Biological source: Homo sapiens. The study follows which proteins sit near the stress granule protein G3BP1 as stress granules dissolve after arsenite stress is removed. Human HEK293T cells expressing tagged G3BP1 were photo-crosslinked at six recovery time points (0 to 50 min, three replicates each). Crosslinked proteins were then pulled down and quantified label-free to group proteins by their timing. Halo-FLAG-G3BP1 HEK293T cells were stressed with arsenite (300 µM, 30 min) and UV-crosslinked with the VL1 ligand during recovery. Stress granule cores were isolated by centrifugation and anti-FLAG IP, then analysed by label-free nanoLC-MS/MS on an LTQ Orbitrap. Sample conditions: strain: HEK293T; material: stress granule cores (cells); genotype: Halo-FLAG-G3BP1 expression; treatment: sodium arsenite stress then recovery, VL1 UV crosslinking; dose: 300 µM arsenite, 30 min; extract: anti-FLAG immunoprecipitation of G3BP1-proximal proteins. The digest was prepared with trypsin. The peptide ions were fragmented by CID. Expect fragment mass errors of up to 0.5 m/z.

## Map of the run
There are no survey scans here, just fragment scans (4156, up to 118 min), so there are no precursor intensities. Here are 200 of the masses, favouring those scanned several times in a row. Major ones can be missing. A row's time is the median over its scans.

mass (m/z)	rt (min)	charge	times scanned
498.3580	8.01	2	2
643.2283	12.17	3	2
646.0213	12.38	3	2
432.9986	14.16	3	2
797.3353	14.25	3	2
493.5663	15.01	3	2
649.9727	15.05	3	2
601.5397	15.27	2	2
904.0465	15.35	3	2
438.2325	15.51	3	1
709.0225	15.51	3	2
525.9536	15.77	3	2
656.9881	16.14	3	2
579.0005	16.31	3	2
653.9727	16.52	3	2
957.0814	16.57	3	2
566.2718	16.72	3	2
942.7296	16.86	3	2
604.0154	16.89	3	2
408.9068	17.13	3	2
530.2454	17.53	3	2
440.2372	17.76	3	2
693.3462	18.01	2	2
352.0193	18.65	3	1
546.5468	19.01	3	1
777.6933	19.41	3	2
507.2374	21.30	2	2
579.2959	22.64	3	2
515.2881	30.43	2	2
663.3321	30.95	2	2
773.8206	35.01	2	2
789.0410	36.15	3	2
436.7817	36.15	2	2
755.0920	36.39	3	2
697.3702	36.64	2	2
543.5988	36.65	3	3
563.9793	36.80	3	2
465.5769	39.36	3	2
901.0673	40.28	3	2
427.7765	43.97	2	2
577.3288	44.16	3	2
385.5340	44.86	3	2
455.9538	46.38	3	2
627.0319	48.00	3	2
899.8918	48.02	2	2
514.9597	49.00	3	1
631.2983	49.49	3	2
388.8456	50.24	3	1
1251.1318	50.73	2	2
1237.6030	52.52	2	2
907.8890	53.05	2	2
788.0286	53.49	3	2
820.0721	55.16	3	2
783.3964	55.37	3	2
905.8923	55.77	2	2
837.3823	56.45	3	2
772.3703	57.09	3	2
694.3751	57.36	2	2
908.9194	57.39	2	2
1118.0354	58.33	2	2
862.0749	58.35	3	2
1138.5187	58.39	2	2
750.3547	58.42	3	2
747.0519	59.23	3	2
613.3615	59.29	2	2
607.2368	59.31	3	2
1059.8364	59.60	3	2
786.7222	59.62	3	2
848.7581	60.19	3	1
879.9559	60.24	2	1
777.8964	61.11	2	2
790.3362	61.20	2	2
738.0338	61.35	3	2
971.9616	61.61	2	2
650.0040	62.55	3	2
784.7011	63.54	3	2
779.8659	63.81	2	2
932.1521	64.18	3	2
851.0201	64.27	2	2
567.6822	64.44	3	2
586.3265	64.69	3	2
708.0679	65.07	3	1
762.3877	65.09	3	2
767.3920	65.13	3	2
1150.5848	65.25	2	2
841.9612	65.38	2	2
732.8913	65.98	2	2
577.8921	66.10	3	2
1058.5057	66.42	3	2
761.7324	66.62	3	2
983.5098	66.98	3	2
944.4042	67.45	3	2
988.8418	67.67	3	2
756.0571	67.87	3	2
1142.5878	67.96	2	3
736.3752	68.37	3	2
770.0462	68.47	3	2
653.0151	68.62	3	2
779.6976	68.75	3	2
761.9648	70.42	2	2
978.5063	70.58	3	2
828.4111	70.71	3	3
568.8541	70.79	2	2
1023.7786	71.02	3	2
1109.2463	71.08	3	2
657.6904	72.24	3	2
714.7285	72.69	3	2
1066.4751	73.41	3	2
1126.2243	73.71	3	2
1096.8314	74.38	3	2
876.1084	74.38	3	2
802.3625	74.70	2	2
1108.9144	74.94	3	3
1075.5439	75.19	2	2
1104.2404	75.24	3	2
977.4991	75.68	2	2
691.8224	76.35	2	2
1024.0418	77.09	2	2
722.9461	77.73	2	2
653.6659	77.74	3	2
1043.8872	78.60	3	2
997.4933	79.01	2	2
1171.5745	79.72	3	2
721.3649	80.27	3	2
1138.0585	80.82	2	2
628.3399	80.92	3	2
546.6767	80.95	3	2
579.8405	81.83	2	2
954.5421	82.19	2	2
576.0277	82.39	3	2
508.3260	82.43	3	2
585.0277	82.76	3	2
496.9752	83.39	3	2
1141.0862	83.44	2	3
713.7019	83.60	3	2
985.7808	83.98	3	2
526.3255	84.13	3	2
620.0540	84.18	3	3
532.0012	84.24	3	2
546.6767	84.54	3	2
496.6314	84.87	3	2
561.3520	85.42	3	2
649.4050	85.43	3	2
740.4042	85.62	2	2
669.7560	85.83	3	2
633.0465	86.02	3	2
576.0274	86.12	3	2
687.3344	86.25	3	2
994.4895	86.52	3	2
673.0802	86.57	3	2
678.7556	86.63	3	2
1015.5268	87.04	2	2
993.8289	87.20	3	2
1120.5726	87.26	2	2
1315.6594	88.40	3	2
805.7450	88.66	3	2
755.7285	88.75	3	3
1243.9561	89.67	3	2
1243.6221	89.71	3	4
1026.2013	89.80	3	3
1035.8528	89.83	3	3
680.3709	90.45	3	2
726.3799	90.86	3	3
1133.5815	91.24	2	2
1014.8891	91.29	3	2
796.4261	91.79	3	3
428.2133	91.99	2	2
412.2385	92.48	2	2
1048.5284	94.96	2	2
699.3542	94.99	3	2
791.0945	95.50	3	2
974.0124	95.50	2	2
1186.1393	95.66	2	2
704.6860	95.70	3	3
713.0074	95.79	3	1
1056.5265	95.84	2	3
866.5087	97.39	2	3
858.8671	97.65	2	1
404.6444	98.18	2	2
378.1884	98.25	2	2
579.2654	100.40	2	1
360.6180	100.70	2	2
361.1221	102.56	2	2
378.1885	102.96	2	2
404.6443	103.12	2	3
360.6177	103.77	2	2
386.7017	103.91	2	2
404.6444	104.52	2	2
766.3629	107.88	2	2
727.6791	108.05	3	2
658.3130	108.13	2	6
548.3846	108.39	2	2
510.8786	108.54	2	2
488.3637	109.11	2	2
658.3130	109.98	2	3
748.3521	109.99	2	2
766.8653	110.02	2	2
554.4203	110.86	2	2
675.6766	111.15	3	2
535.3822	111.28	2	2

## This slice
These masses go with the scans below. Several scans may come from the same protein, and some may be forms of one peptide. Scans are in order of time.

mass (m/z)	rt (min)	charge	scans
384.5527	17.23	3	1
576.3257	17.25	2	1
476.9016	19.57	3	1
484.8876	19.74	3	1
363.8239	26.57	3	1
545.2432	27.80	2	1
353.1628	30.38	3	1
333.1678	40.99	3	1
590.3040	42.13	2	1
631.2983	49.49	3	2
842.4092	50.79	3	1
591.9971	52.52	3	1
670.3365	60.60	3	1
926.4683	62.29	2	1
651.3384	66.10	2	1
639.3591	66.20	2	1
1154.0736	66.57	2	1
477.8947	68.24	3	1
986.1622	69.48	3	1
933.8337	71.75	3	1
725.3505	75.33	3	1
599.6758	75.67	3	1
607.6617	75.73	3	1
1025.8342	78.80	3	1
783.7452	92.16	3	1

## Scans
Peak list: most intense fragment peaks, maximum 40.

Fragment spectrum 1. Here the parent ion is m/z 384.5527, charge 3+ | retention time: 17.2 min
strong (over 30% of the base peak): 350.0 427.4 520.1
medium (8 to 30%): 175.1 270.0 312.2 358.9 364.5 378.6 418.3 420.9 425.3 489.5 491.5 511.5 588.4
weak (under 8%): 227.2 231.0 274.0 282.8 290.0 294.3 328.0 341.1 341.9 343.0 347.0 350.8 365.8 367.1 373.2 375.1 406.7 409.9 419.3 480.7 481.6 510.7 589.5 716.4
Matched peaks:
175.1 y1
282.8 b5 2+
312.2 y2
358.9 y5 2+
364.5 b6 2+
378.6 p-H2O 3+
418.3 b4-H2O or y6-H2O 2+
420.9 b7 2+
425.3 y3
427.4 y6 2+
489.5 b8 2+
491.5 y7 2+
520.1 y8 2+
588.4 y4
589.5 y4 M+1
716.4 y5
Assignment: LGKHQYLHR
Estimated probability: 99%
Alternatives: none

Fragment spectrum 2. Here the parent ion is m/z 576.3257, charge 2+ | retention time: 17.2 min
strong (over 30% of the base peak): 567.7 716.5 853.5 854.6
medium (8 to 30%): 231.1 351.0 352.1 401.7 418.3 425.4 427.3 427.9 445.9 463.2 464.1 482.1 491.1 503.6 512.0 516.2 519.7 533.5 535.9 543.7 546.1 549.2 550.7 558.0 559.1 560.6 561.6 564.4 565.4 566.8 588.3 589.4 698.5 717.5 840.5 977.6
The same neutral mass as scan 1, in a different charge state and at about the same time. Recurring here: that scan's y3, y4, y5 and y6 2+.
Matched peaks:
418.3 b4-H2O
425.4 y3
427.3 y6 2+
564.4 b5
567.7 p-H2O 2+
588.3 y4
589.4 y4 M+1
716.5 y5
717.5 y5 M+1
840.5 b7
853.5 y6
854.6 y6 M+1
977.6 b8
Assignment: LGKHQYLHR
Estimated probability: 99%
Alternatives: none

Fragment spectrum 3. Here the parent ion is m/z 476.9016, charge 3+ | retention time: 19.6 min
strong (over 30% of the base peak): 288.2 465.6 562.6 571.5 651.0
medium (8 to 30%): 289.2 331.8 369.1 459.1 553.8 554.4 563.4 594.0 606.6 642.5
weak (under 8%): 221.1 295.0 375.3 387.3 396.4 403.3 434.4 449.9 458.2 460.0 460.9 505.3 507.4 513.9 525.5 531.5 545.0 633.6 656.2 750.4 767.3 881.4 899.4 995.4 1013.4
Matched peaks:
288.2 y2
331.8 y5 2+
387.3 y6-H2O 2+
403.3 y3
434.4 y10 3+
449.9 b7 2+
460.9 y7 2+
513.9 b8 2+
525.5 y8 2+
531.5 y4
562.6 b9-H2O 2+ or b9-NH3 2+
571.5 b9 2+
594.0 y9 2+
651.0 y10 2+
750.4 b6-NH3
767.3 b6
881.4 b7-NH3
Assignment: KNHEEEMKDLR
Estimated probability: 99%
Alternatives: none

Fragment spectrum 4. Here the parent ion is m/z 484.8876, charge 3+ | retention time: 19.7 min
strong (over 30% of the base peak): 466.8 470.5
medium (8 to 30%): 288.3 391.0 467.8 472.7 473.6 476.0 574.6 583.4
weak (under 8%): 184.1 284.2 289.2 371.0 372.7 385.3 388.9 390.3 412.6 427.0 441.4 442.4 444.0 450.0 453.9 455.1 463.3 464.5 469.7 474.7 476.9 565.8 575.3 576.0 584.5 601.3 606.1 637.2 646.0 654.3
Matched peaks: -
Assignment: none found

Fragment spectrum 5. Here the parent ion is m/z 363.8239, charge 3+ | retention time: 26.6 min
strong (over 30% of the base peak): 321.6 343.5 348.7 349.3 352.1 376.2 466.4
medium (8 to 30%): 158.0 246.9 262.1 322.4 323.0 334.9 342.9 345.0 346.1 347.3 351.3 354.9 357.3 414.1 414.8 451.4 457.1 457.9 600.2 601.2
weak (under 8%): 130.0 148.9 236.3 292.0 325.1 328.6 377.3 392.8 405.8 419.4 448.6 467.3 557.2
Matched peaks:
236.3 y4-H2O 2+
262.1 y2
321.6 y5 2+
348.7 b6-H2O 2+
376.2 y3
377.3 y3 M+1
405.8 b7-H2O 2+
414.8 b7 2+
451.4 y7 2+
601.2 b5
Assignment: STMQELNSR and an aluminium ion in place of three protons (+23.958 Da), position not fixed by the fragments
Estimated probability: 90%
Alternatives: none

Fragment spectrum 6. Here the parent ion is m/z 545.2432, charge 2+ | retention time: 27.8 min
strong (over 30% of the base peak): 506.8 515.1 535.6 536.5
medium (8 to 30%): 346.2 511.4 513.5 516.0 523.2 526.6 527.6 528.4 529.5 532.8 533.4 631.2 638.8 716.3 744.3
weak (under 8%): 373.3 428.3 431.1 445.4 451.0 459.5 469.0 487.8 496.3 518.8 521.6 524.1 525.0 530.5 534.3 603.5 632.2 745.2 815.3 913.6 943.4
Matched peaks:
346.2 y3 or b3-NH3
459.5 y4
631.2 b5
632.2 b5 M+1
716.3 a6
744.3 b6
745.2 b6 M+1
815.3 b7
943.4 b8
Assignment: AQYEDIAQK and an aluminium ion in place of three protons (+23.958 Da), position not fixed by the fragments
Estimated probability: 40%
Alternatives: other (confidence 60%)

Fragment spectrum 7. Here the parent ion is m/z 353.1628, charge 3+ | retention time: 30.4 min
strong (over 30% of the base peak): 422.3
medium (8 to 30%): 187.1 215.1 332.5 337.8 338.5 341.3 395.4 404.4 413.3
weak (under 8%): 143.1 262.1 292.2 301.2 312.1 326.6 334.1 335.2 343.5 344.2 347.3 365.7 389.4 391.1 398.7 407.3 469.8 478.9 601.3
Matched peaks:
187.1 a2
215.1 b2
262.1 y2
347.3 p-H2O 3+
391.1 y3
413.3 y7-H2O 2+
422.3 y7 2+
478.9 y8 2+
Assignment: TLLEGEESR + an aluminium ion in place of three protons (+23.958 Da) (site open)
Estimated probability: 90%
Alternatives: none

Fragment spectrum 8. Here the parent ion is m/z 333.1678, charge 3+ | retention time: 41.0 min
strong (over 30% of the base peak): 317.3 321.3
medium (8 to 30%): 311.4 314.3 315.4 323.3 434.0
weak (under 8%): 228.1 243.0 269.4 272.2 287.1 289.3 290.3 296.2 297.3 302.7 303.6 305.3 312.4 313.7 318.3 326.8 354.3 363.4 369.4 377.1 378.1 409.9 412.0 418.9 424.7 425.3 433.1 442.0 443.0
Matched peaks:
243.0 b2
321.3 y5 2+
378.1 y6 2+
434.0 y7-H2O 2+
Assignment: IEISELNR plus an aluminium ion in place of three protons (+23.958 Da), site not determined
Estimated probability: 90%
Alternatives: none

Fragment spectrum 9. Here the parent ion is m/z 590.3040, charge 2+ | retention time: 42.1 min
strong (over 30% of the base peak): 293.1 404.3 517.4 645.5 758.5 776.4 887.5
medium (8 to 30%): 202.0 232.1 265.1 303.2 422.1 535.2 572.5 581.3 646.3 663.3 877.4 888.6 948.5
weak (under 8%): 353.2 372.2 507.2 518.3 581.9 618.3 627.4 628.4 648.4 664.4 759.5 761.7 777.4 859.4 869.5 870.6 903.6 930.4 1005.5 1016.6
Matched peaks:
232.1 y2
265.1 a2
293.1 b2
303.2 y3
404.3 y4
422.1 b3
507.2 a4
517.4 y5
518.3 y5 M+1
535.2 b4
581.3 p-H2O 2+
627.4 y6-H2O
628.4 y6-NH3
645.5 y6
646.3 y6 M+1
663.3 b5
664.4 b5 M+1
758.5 y7
776.4 b6
777.4 b6 M+1
859.4 b7-H2O
869.5 y8-H2O
870.6 y8-NH3
877.4 b7
887.5 y8
888.6 y8 M+1
930.4 b8-H2O
948.5 b8
1005.5 b9
1016.6 y9
Assignment: YEELQITAGR
Estimated probability: 99%
Alternatives: none

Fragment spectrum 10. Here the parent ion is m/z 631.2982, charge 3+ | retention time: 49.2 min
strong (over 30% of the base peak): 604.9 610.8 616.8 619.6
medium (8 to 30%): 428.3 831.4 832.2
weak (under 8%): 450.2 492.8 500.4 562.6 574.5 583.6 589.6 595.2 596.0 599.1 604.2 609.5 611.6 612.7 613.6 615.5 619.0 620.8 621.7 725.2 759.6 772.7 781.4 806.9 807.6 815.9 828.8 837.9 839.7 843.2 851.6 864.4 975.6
Matched peaks:
781.4 b12 2+
837.9 b13 2+
Assignment: TLNDM[Oxidation]RQEYEQLIAK, carrying an aluminium ion in place of three protons (+23.958 Da) at an undetermined site
Estimated probability: 40%
Alternatives: other (confidence 60%)

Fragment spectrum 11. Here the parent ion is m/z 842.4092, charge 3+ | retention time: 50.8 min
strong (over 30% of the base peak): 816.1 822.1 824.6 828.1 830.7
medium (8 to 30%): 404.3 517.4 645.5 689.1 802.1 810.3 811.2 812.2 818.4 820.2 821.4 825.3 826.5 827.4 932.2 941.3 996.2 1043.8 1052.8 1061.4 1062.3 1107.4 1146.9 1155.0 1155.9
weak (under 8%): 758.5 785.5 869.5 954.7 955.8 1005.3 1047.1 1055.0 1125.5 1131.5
Matched peaks:
404.3 y4
517.4 y5
645.5 y6
758.5 y7
816.1 b8
820.2 b14 2+
869.5 y8-H2O
941.3 b16 2+
996.2 b17-H2O 2+
1005.3 b17 2+
1052.8 b18-H2O 2+
1061.4 b18 2+
1107.4 b10
Assignment: SKAEAESLYQSKYEELQITAGR and an aluminium ion in place of three protons (+23.958 Da), position not fixed by the fragments
Estimated probability: 40%
Alternatives: other (confidence 60%)

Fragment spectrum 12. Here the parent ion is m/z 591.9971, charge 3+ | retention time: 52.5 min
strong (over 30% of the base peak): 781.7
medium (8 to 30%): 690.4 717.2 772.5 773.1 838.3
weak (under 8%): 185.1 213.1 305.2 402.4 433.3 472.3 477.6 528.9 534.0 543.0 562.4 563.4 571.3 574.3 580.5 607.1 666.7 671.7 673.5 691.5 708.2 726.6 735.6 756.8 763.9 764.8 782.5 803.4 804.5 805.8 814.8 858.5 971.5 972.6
Matched peaks:
185.1 a2
213.1 b2
305.2 y3
402.4 y7 2+
433.3 y4
543.0 b9 2+
562.4 y5
563.4 y5 M+1
571.3 b5
666.7 y11 2+
690.4 y6
691.5 y6 M+1
717.2 y12 2+
735.6 b12 2+
763.9 b13 2+
772.5 y13-H2O 2+
773.1 y13-NH3 2+
781.7 y13 2+
803.4 y7
804.5 y7 M+1
838.3 y14 2+
858.5 b7
971.5 b8
972.6 b8 M+1
Assignment: VLETKWTLLQEQGTK
Estimated probability: 99%
Alternatives: none

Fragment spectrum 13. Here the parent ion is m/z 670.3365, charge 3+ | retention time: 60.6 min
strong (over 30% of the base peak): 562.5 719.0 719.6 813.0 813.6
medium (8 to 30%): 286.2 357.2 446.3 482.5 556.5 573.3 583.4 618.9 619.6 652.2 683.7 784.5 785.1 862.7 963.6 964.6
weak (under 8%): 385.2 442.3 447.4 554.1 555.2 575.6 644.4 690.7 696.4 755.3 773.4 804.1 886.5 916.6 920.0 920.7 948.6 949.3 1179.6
Matched peaks:
286.2 b3
357.2 a4
385.2 b4
442.3 b5
446.3 y4
447.4 y4 M+1
482.5 y9 2+
562.5 y10 2+
573.3 b6
583.4 y5
618.9 y11 2+
644.4 b7
683.7 y12 2+
696.4 y6
719.0 y13 2+
773.4 b8
784.5 y14 2+
804.1 y15-H2O 2+
813.0 y15 2+
862.7 y16 2+
886.5 b9
920.0 y17 2+
948.6 y18 2+
963.6 y9
964.6 y9 M+1
Assignment: LGDVGMAELC[Carbamidomethyl]PGLLHPSSR
Estimated probability: 99%
Alternatives: none

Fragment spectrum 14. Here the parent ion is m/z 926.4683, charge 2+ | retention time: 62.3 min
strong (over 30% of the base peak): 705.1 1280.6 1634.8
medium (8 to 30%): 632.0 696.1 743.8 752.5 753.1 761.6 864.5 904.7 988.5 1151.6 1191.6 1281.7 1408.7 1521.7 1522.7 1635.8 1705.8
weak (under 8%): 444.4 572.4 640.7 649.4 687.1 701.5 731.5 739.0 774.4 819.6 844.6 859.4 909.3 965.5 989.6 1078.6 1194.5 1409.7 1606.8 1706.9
Matched peaks:
444.4 y4
572.4 y5
632.0 b10-H2O 2+
640.7 b10 2+
696.1 y11-H2O 2+ or b11-H2O 2+
701.5 y6
705.1 y11 2+ or b11 2+
731.5 b6
752.5 b12-H2O 2+
761.6 b12 2+
819.6 y13 2+
859.4 b7
864.5 y7
988.5 b8
989.6 b8 M+1
1151.6 b9
1280.6 b10
1281.7 b10 M+1
1408.7 b11 or y11
1521.7 b12
1522.7 b12 M+1
1606.8 a13
1634.8 b13
1635.8 b13 M+1
1705.8 b14
1706.9 b14 M+1
Assignment: TLNDMRQEYEQLIAK
Estimated probability: 99%
Alternatives: none

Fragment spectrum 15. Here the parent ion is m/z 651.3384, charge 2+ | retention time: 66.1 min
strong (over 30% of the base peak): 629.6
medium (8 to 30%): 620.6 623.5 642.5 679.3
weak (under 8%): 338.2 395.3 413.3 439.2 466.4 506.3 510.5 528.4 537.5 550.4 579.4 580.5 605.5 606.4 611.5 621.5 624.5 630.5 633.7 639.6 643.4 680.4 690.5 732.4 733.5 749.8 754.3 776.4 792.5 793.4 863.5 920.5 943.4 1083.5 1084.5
Matched peaks:
395.3 b4-H2O
510.5 y4
623.5 y5
624.5 y5 M+1
642.5 p-H2O 2+
679.3 b6
680.4 b6 M+1
792.5 b7
793.4 b7 M+1
863.5 b8
Assignment: LALDLEIATYR + an aluminium ion in place of three protons (+23.958 Da) (site open)
Estimated probability: 85%
Alternatives: other (confidence 15%)

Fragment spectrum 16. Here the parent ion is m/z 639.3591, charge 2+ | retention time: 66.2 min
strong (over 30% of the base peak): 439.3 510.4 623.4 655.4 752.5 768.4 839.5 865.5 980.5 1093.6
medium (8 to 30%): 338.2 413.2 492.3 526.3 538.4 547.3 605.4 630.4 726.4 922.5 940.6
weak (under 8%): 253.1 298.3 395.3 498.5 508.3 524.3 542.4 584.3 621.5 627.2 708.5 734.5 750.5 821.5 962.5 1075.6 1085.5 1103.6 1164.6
Matched peaks:
298.3 b3
338.2 y2
395.3 b4-H2O
413.2 b4
439.3 y3
492.3 y4-H2O
498.5 a5
508.3 b5-H2O
510.4 y4
526.3 b5
538.4 y9-H2O 2+
547.3 y9 2+
605.4 y5-H2O
623.4 y5
630.4 p-H2O 2+
655.4 b6
734.5 y6-H2O
750.5 b7-H2O
752.5 y6
768.4 b7
821.5 b8-H2O
839.5 b8
865.5 y7
922.5 b9-H2O
940.6 b9
962.5 y8-H2O
980.5 y8
1093.6 y9
1103.6 b10
1164.6 y10
Assignment: LALDIEIATYR
Estimated probability: 50%
Alternatives: LALDLEIATYR (confidence 50%)

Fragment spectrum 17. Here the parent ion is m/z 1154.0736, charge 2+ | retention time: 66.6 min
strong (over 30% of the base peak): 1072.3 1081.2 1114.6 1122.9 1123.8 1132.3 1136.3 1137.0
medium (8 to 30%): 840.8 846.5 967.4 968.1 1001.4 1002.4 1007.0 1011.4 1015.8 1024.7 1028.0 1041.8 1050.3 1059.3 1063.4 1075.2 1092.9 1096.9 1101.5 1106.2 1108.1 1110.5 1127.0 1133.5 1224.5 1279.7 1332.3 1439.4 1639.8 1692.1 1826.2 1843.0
Matched peaks:
967.4 y8-H2O
1024.7 b18 2+
1081.2 b19 2+
1843.0 y16
Assignment: IITHPNFNGNTLDNDIMLIK with an aluminium ion in place of three protons (+23.958 Da); the site is not settled
Estimated probability: 40%
Alternatives: other (confidence 60%)

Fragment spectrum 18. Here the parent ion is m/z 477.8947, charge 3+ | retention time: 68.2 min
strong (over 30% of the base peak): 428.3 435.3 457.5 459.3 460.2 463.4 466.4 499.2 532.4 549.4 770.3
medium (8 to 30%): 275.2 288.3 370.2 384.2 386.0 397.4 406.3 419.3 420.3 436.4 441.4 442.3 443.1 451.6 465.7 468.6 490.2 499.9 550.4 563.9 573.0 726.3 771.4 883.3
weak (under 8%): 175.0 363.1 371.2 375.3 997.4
Matched peaks:
175.0 y1
275.2 y4 2+
288.3 y2
386.0 b7 2+
435.3 y3
436.4 y3 M+1
442.3 b8 2+
465.7 y7 2+
490.2 b9-H2O 2+
499.2 b9 2+
532.4 y4-NH3
549.4 y4
550.4 y4 M+1
563.9 b10-H2O 2+ or y9-H2O 2+
573.0 y9 2+ or b10 2+
770.3 b7
771.4 b7 M+1
883.3 b8
997.4 b9
Assignment: ADTLTDEINFLR with an aluminium ion in place of three protons (+23.958 Da) (unlocalised)
Estimated probability: 90%
Alternatives: none

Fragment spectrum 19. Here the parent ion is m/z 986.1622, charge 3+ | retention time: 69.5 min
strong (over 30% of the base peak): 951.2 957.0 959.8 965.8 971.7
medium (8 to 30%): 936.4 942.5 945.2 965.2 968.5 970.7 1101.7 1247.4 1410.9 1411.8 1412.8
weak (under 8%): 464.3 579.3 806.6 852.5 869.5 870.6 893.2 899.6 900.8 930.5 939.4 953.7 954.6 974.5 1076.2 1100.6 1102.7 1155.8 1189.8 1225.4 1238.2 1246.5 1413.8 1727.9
Matched peaks:
464.3 y4
579.3 y5
806.6 y7
870.6 b7-H2O
1076.2 b17 2+
1100.6 b9
1189.8 b19 2+
1238.2 b20-H2O 2+
1247.4 b20 2+
Assignment: FLEQQNQVLQTKWELLQQVDTSTR with an aluminium ion in place of three protons (+23.958 Da); the site is not settled
Estimated probability: 40%
Alternatives: other (confidence 60%)

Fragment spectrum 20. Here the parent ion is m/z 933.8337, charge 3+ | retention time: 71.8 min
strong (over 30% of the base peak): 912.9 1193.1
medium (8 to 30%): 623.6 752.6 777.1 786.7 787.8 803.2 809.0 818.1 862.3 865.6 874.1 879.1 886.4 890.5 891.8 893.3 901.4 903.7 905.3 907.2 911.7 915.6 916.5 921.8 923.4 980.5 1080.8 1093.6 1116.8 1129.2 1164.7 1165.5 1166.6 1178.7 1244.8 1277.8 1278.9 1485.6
Matched peaks:
752.6 y6 or b12-H2O 2+
787.8 b20 3+
809.0 b13-H2O 2+
818.1 b13 2+
865.6 y7
980.5 y8
1093.6 y9
1164.7 y10
1178.7 b9
1277.8 y11
1278.9 y11 M+1
Assignment: LLRDYQELM[Oxidation]NTKLALDLEIATYR picked at isotope +1
Estimated probability: 80%
Alternatives: other (confidence 20%)

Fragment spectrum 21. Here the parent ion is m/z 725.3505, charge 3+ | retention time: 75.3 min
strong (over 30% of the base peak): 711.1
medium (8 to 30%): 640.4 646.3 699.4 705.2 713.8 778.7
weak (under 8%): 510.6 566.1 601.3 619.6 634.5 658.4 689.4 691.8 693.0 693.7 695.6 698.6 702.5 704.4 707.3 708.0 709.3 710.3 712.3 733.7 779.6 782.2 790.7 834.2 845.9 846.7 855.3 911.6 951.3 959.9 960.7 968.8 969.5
Matched peaks:
510.6 y8 2+
646.3 y15 3+
968.8 y15 2+
Assignment: THNLEPYFESFINNLRR with an aluminium ion in place of three protons (+23.958 Da); the site is not settled
Estimated probability: 40%
Alternatives: other (confidence 60%)

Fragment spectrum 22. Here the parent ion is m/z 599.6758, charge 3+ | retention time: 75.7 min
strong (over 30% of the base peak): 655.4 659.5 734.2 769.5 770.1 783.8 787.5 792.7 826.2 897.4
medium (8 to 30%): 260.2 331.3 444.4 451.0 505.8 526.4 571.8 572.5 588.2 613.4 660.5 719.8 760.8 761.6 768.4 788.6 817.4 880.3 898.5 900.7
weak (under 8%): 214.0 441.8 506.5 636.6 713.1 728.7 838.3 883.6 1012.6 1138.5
Matched peaks:
260.2 y2
331.3 y3
441.8 y8-H2O 2+
444.4 y4
451.0 y8 2+
505.8 b9 2+
526.4 b5
571.8 y10 2+
572.5 y5
613.4 b11 2+
636.6 y11 2+
655.4 b6
659.5 y6
660.5 y6 M+1
728.7 y13 2+
734.2 b13 2+
768.4 b7
769.5 b14 2+
787.5 y7
788.6 y7 M+1
792.7 y14 2+
826.2 b15 2+
883.6 y8-NH3
897.4 b8
898.5 b8 M+1
900.7 y8
1012.6 y9-NH3
1138.5 b10
Assignment: NVQALEIELQSQLALK
Estimated probability: 99%
Alternatives: none

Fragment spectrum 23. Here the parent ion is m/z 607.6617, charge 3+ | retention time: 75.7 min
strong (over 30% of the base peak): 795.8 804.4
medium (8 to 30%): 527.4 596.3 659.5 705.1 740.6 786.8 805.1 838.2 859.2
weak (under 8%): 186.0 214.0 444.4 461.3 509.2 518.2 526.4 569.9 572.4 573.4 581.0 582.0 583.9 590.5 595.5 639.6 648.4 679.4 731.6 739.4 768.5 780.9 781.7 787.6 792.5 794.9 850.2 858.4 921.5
Against scan 22, this peptide measures about 23.96 Da heavier. The peaks in common include that scan's b5, b7, y4, y5 and y6. Shifted by that mass, divided by the ion's charge: scan 22's b8 to 921.5, b15 2+ to 838.2, y10 2+ to 583.9, y11 2+ to 648.4, y13 2+ to 740.6.
Matched peaks:
214.0 b2
444.4 y4
461.3 b8 2+
526.4 b5
527.4 y9 2+
572.4 y5
582.0 b10 2+
583.9 y10 2+
648.4 y11 2+
659.5 y6
705.1 y12 2+
740.6 y13 2+
768.5 b7
795.8 y14-H2O 2+ or y14-NH3 2+
804.4 y14 2+
838.2 b15 2+
921.5 b8
Assignment: NVQALEIELQSQLALK plus an aluminium ion in place of three protons (+23.958 Da), site not determined
Estimated probability: 90%
Alternatives: none

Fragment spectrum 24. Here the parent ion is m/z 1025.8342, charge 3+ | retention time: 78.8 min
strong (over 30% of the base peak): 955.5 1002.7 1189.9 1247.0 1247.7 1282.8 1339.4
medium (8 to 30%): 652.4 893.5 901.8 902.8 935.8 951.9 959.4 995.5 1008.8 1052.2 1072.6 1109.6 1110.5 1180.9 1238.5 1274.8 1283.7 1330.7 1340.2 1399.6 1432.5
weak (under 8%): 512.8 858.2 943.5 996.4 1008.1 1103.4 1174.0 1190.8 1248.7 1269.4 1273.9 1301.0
Matched peaks:
512.8 y9 2+
901.8 y17 2+
955.5 b17 2+ or y26 3+
959.4 y18 2+
1002.7 y19 2+
1052.2 y20 2+
1072.6 b9
1109.6 y21 2+
1189.9 y22 2+ or b22 2+
1247.0 y23 2+
1282.8 y24 2+ or b24 2+
1339.4 y25 2+
1432.5 y26 2+
Assignment: VLWLADC[Carbamidomethyl]DVSDSSC[Propionamide]SSLAATLLANHSLR
Estimated probability: 30%
Alternatives: other (confidence 70%)

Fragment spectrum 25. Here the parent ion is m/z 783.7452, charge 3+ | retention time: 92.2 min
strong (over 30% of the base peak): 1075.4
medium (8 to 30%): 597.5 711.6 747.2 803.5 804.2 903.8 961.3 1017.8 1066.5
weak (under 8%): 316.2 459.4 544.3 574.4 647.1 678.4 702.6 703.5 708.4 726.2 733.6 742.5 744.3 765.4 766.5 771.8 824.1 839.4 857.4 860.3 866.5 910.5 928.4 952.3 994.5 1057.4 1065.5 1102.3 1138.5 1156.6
Matched peaks:
316.2 b3
544.3 b5
597.5 y10 2+
647.1 y11 2+
702.6 y12-H2O 2+
711.6 y12 2+
742.5 b14 2+
744.3 b7
747.2 y13 2+
803.5 y14 2+
839.4 b8-H2O
860.3 y15 2+
866.5 y7
903.8 y16 2+
961.3 y17 2+
1017.8 y18 2+
1065.5 y9
1066.5 y19-NH3 2+ or y19-H2O 2+
1075.4 y19 2+
1102.3 b20 2+
1156.6 b11
Assignment: SLDLDSIIAEVKAQYEDIAQK
Estimated probability: 99%
Alternatives: none

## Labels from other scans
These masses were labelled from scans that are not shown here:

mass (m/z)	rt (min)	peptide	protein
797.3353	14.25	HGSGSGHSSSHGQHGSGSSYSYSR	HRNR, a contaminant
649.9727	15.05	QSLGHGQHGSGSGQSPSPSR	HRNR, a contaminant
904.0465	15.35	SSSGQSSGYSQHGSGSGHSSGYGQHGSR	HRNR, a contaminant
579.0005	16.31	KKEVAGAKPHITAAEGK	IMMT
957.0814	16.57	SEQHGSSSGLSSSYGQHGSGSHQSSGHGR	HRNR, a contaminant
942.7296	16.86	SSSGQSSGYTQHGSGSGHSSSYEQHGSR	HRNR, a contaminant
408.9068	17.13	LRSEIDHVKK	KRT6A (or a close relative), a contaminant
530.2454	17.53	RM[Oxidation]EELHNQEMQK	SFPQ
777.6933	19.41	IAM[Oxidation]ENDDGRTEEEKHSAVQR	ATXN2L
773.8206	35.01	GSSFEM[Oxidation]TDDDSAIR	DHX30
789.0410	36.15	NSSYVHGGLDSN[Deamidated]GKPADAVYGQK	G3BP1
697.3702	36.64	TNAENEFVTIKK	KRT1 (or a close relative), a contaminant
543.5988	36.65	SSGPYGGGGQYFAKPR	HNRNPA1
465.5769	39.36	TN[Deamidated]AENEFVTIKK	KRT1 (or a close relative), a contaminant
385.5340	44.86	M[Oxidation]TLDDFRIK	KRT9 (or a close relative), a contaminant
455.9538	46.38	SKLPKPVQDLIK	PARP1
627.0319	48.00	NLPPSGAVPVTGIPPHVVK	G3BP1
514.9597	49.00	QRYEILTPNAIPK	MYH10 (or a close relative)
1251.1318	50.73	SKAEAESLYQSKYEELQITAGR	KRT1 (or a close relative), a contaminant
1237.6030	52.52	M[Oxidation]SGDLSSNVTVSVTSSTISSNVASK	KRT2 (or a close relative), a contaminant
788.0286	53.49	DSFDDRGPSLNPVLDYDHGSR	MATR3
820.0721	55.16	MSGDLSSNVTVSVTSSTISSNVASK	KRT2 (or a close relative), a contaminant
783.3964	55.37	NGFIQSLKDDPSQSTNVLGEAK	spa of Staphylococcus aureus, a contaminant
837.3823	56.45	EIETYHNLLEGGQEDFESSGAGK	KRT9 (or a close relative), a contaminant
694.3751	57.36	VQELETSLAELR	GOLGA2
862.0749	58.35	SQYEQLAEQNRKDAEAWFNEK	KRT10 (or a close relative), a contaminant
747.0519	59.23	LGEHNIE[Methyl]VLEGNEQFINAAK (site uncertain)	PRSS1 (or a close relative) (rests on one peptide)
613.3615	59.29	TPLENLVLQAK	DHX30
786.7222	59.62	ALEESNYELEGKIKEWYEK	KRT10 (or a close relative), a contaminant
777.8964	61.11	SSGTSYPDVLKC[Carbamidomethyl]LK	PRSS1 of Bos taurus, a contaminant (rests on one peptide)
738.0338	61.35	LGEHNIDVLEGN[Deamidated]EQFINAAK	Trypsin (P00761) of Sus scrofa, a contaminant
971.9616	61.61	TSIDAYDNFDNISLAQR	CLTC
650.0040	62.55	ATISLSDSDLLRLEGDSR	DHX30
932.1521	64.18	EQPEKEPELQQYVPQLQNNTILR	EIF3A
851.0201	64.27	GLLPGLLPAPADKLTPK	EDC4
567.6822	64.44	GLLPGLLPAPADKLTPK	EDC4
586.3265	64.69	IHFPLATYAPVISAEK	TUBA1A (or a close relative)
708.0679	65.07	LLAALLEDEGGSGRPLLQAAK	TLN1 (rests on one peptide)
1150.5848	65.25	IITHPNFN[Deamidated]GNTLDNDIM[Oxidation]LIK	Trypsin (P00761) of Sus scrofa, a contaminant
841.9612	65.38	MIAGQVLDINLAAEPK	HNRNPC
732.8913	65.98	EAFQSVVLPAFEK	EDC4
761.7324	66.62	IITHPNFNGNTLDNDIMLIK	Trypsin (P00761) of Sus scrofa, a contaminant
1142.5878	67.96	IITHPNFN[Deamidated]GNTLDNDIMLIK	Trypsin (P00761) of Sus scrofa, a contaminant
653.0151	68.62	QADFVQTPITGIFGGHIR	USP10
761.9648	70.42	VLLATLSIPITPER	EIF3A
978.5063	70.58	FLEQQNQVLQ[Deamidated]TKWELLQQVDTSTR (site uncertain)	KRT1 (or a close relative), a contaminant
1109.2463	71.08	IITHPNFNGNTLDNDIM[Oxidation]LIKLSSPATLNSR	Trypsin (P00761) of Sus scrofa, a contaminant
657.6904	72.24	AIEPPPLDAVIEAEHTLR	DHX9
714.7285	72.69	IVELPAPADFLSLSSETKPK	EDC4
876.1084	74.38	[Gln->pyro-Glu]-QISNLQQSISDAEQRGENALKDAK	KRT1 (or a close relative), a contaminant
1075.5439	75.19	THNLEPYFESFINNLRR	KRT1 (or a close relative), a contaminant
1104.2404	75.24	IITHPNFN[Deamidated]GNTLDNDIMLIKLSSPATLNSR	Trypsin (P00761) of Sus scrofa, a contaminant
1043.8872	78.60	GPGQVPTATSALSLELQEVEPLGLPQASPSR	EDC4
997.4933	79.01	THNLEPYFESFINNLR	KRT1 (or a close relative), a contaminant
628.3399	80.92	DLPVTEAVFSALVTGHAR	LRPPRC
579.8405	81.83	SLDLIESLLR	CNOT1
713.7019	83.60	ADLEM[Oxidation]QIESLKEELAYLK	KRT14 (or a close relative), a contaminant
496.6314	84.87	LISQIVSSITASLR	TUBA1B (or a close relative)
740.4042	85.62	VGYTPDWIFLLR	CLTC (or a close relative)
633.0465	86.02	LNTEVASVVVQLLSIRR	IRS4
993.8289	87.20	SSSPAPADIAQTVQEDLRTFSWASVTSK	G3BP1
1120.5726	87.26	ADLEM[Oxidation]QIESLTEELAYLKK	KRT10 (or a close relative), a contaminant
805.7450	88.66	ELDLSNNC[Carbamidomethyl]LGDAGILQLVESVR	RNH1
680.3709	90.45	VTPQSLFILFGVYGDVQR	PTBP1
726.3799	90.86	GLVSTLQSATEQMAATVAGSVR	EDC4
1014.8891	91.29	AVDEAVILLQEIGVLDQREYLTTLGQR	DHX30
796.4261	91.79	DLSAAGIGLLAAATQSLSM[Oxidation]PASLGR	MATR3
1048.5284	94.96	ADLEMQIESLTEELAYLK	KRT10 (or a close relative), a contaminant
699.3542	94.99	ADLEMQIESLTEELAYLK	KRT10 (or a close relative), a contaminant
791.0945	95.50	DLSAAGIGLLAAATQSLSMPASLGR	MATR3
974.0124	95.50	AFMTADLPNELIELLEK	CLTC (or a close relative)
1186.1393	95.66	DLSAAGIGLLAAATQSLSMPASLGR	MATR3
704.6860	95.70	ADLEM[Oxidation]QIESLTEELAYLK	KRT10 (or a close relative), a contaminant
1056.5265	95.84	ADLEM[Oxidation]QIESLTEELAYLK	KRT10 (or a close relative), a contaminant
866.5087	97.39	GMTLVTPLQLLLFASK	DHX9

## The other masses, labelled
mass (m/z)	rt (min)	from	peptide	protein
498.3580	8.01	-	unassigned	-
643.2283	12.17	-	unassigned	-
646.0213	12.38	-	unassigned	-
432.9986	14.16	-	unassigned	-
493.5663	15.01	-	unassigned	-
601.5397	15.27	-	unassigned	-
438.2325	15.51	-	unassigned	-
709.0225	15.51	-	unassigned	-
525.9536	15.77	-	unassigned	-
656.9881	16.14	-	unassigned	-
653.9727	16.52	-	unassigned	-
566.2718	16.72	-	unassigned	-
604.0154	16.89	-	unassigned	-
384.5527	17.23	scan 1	LGKHQYLHR	DHX30
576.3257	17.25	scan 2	LGKHQYLHR	DHX30
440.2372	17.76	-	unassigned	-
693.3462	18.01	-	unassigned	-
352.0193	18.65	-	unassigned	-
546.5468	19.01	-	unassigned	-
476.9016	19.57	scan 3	KNHEEEMKDLR	KRT10 (or a close relative), a contaminant
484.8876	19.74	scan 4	unassigned	-
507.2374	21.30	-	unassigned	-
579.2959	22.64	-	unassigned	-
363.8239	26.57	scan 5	STMQELNSR with an aluminium ion in place of three protons (+23.958 Da) (unlocalised)	KRT9 (or a close relative), a contaminant
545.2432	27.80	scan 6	AQYEDIAQK with an aluminium ion in place of three protons (+23.958 Da) (unlocalised) (only a guess)	KRT1 (or a close relative), a contaminant, if the peptide is right
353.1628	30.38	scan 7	TLLEGEESR with an aluminium ion in place of three protons (+23.958 Da) (unlocalised)	KRT1 (or a close relative), a contaminant
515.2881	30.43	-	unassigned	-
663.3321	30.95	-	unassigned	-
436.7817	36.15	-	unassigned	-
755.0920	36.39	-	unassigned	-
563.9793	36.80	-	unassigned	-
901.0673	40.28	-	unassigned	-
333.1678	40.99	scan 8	IEISELNR and an aluminium ion in place of three protons (+23.958 Da), position not fixed by the fragments	KRT1 (or a close relative), a contaminant
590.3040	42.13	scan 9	YEELQITAGR	KRT1 (or a close relative), a contaminant
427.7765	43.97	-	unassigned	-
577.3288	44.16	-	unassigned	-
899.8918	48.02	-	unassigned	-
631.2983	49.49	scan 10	TLNDM[Oxidation]RQEYEQLIAK and an aluminium ion in place of three protons (+23.958 Da), position not fixed by the fragments (only a guess)	KRT9 (or a close relative), a contaminant, if the peptide is right
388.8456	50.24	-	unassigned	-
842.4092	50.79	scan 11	SKAEAESLYQSKYEELQITAGR and an aluminium ion in place of three protons (+23.958 Da), position not fixed by the fragments (only a guess)	KRT1 (or a close relative), a contaminant, if the peptide is right
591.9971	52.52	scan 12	VLETKWTLLQEQGTK	KRT6A (or a close relative), a contaminant
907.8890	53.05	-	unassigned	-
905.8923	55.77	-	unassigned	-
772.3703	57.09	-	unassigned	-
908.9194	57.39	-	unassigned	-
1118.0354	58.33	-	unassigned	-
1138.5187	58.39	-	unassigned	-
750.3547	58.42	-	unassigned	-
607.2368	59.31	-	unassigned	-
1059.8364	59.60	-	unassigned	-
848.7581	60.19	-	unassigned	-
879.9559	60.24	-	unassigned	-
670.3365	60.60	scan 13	LGDVGMAELC[Carbamidomethyl]PGLLHPSSR	RNH1
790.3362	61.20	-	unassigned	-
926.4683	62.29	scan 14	TLNDMRQEYEQLIAK	KRT9 (or a close relative), a contaminant
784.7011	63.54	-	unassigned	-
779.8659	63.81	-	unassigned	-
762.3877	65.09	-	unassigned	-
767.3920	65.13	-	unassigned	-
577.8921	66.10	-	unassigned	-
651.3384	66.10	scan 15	LALDLEIATYR and an aluminium ion in place of three protons (+23.958 Da), position not fixed by the fragments	KRT1 (or a close relative), a contaminant
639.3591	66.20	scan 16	LALDIEIATYR (I or L uncertain)	KRT1 (or a close relative), a contaminant
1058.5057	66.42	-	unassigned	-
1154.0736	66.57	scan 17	IITHPNFNGNTLDNDIMLIK + an aluminium ion in place of three protons (+23.958 Da) (site open) (only a guess)	Trypsin (P00761) of Sus scrofa, a contaminant, if the peptide is right
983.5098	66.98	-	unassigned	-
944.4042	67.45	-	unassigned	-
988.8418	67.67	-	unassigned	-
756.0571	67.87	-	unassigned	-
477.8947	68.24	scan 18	ADTLTDEINFLR and an aluminium ion in place of three protons (+23.958 Da), position not fixed by the fragments	KRT6A (or a close relative), a contaminant
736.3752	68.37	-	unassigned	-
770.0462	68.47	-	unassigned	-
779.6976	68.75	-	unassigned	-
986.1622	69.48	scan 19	FLEQQNQVLQTKWELLQQVDTSTR + an aluminium ion in place of three protons (+23.958 Da) (site open) (only a guess)	KRT1 (or a close relative), a contaminant, if the peptide is right
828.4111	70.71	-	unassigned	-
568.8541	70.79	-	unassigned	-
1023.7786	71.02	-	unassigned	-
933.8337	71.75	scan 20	LLRDYQELM[Oxidation]NTKLALDLEIATYR picked at isotope +1 (uncertain)	KRT1 (or a close relative), a contaminant, if the peptide is right
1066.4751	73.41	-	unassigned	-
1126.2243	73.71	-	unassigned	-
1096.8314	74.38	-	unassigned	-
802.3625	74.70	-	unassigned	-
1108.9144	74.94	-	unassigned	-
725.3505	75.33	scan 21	THNLEPYFESFINNLRR, carrying an aluminium ion in place of three protons (+23.958 Da) at an undetermined site (only a guess)	KRT1 (or a close relative), a contaminant, if the peptide is right
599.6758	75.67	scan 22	NVQALEIELQSQLALK	KRT10 (or a close relative), a contaminant
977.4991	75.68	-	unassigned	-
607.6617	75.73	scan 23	NVQALEIELQSQLALK, carrying an aluminium ion in place of three protons (+23.958 Da) at an undetermined site	KRT10 (or a close relative), a contaminant
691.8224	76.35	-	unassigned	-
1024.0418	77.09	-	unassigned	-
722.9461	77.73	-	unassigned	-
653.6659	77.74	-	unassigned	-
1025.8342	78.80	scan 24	VLWLADC[Carbamidomethyl]DVSDSSC[Propionamide]SSLAATLLANHSLR (only a guess)	RNH1, if the peptide is right
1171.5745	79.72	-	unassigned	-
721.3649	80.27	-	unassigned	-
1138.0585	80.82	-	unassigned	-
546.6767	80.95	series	probably an ethoxylated polymer, in a series 44.026 Da apart in neutral mass	-
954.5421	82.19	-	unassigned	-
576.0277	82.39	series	probably an ethoxylated polymer, in a series 44.026 Da apart in neutral mass	-
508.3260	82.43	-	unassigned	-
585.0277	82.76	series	probably an ethoxylated polymer, in a series 44.026 Da apart in neutral mass	-
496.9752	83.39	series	probably an ethoxylated polymer, in a series 44.026 Da apart in neutral mass	-
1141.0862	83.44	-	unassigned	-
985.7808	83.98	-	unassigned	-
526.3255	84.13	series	probably an ethoxylated polymer, in a series 44.026 Da apart in neutral mass	-
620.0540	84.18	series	probably an ethoxylated polymer, in a series 44.026 Da apart in neutral mass	-
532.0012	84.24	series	probably an ethoxylated polymer, in a series 44.026 Da apart in neutral mass	-
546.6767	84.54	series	probably an ethoxylated polymer, in a series 44.026 Da apart in neutral mass	-
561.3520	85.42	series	probably an ethoxylated polymer, in a series 44.026 Da apart in neutral mass	-
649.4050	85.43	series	probably an ethoxylated polymer, in a series 44.026 Da apart in neutral mass	-
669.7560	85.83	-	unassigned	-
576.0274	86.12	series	probably an ethoxylated polymer, in a series 44.026 Da apart in neutral mass	-
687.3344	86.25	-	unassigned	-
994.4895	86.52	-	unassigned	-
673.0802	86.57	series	probably an ethoxylated polymer, in a series 44.026 Da apart in neutral mass	-
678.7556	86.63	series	probably an ethoxylated polymer, in a series 44.026 Da apart in neutral mass	-
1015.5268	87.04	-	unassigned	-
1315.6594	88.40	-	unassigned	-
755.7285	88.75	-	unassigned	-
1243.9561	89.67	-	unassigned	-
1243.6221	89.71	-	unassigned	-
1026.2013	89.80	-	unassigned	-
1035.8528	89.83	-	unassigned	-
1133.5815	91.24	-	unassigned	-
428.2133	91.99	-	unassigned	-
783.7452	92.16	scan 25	SLDLDSIIAEVKAQYEDIAQK	KRT1 (or a close relative), a contaminant
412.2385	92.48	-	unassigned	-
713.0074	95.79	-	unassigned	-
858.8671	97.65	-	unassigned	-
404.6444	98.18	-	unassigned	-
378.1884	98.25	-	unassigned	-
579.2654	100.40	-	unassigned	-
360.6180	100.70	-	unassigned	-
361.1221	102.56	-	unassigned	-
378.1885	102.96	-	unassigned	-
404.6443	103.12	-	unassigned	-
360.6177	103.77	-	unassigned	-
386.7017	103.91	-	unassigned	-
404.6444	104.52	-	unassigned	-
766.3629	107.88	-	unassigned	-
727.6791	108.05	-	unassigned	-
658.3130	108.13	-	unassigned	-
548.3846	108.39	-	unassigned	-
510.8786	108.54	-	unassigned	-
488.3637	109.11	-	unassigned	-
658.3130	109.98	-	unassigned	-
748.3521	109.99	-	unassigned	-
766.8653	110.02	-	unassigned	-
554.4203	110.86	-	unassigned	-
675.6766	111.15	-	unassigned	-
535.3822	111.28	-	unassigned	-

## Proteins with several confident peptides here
- Scans 3, 22 and 23: 2 peptides of Keratin, type I cytoskeletal 10 (KRT10, P13645), a common contaminant. These scans cover residues 285-295 and 371-386 of its 584 residues.
- Scans 5 and 14: 2 peptides of Keratin, type I cytoskeletal 9 (KRT9, P35527), a common contaminant. These scans cover residues 155-163 and 322-336 of its 623 residues. Scan 10 may belong here too.
- Scans 7, 8, 9, 15, 16 and 25: 6 peptides of Keratin, type II cytoskeletal 1 (KRT1, P04264), a common contaminant. These scans cover residues 344-364, 377-386, 396-403 and 473-492 of its 644 residues. 4 of the peptides could also come from a close relative. Scans 6, 11, 19, 20 and 21 may belong here too.
- Scans 12 and 18: 2 peptides of Keratin, type II cytoskeletal 6A (KRT6A, P02538), a common contaminant. These scans cover residues 190-204 and 288-299 of its 564 residues. 1 of the peptides could also come from a close relative.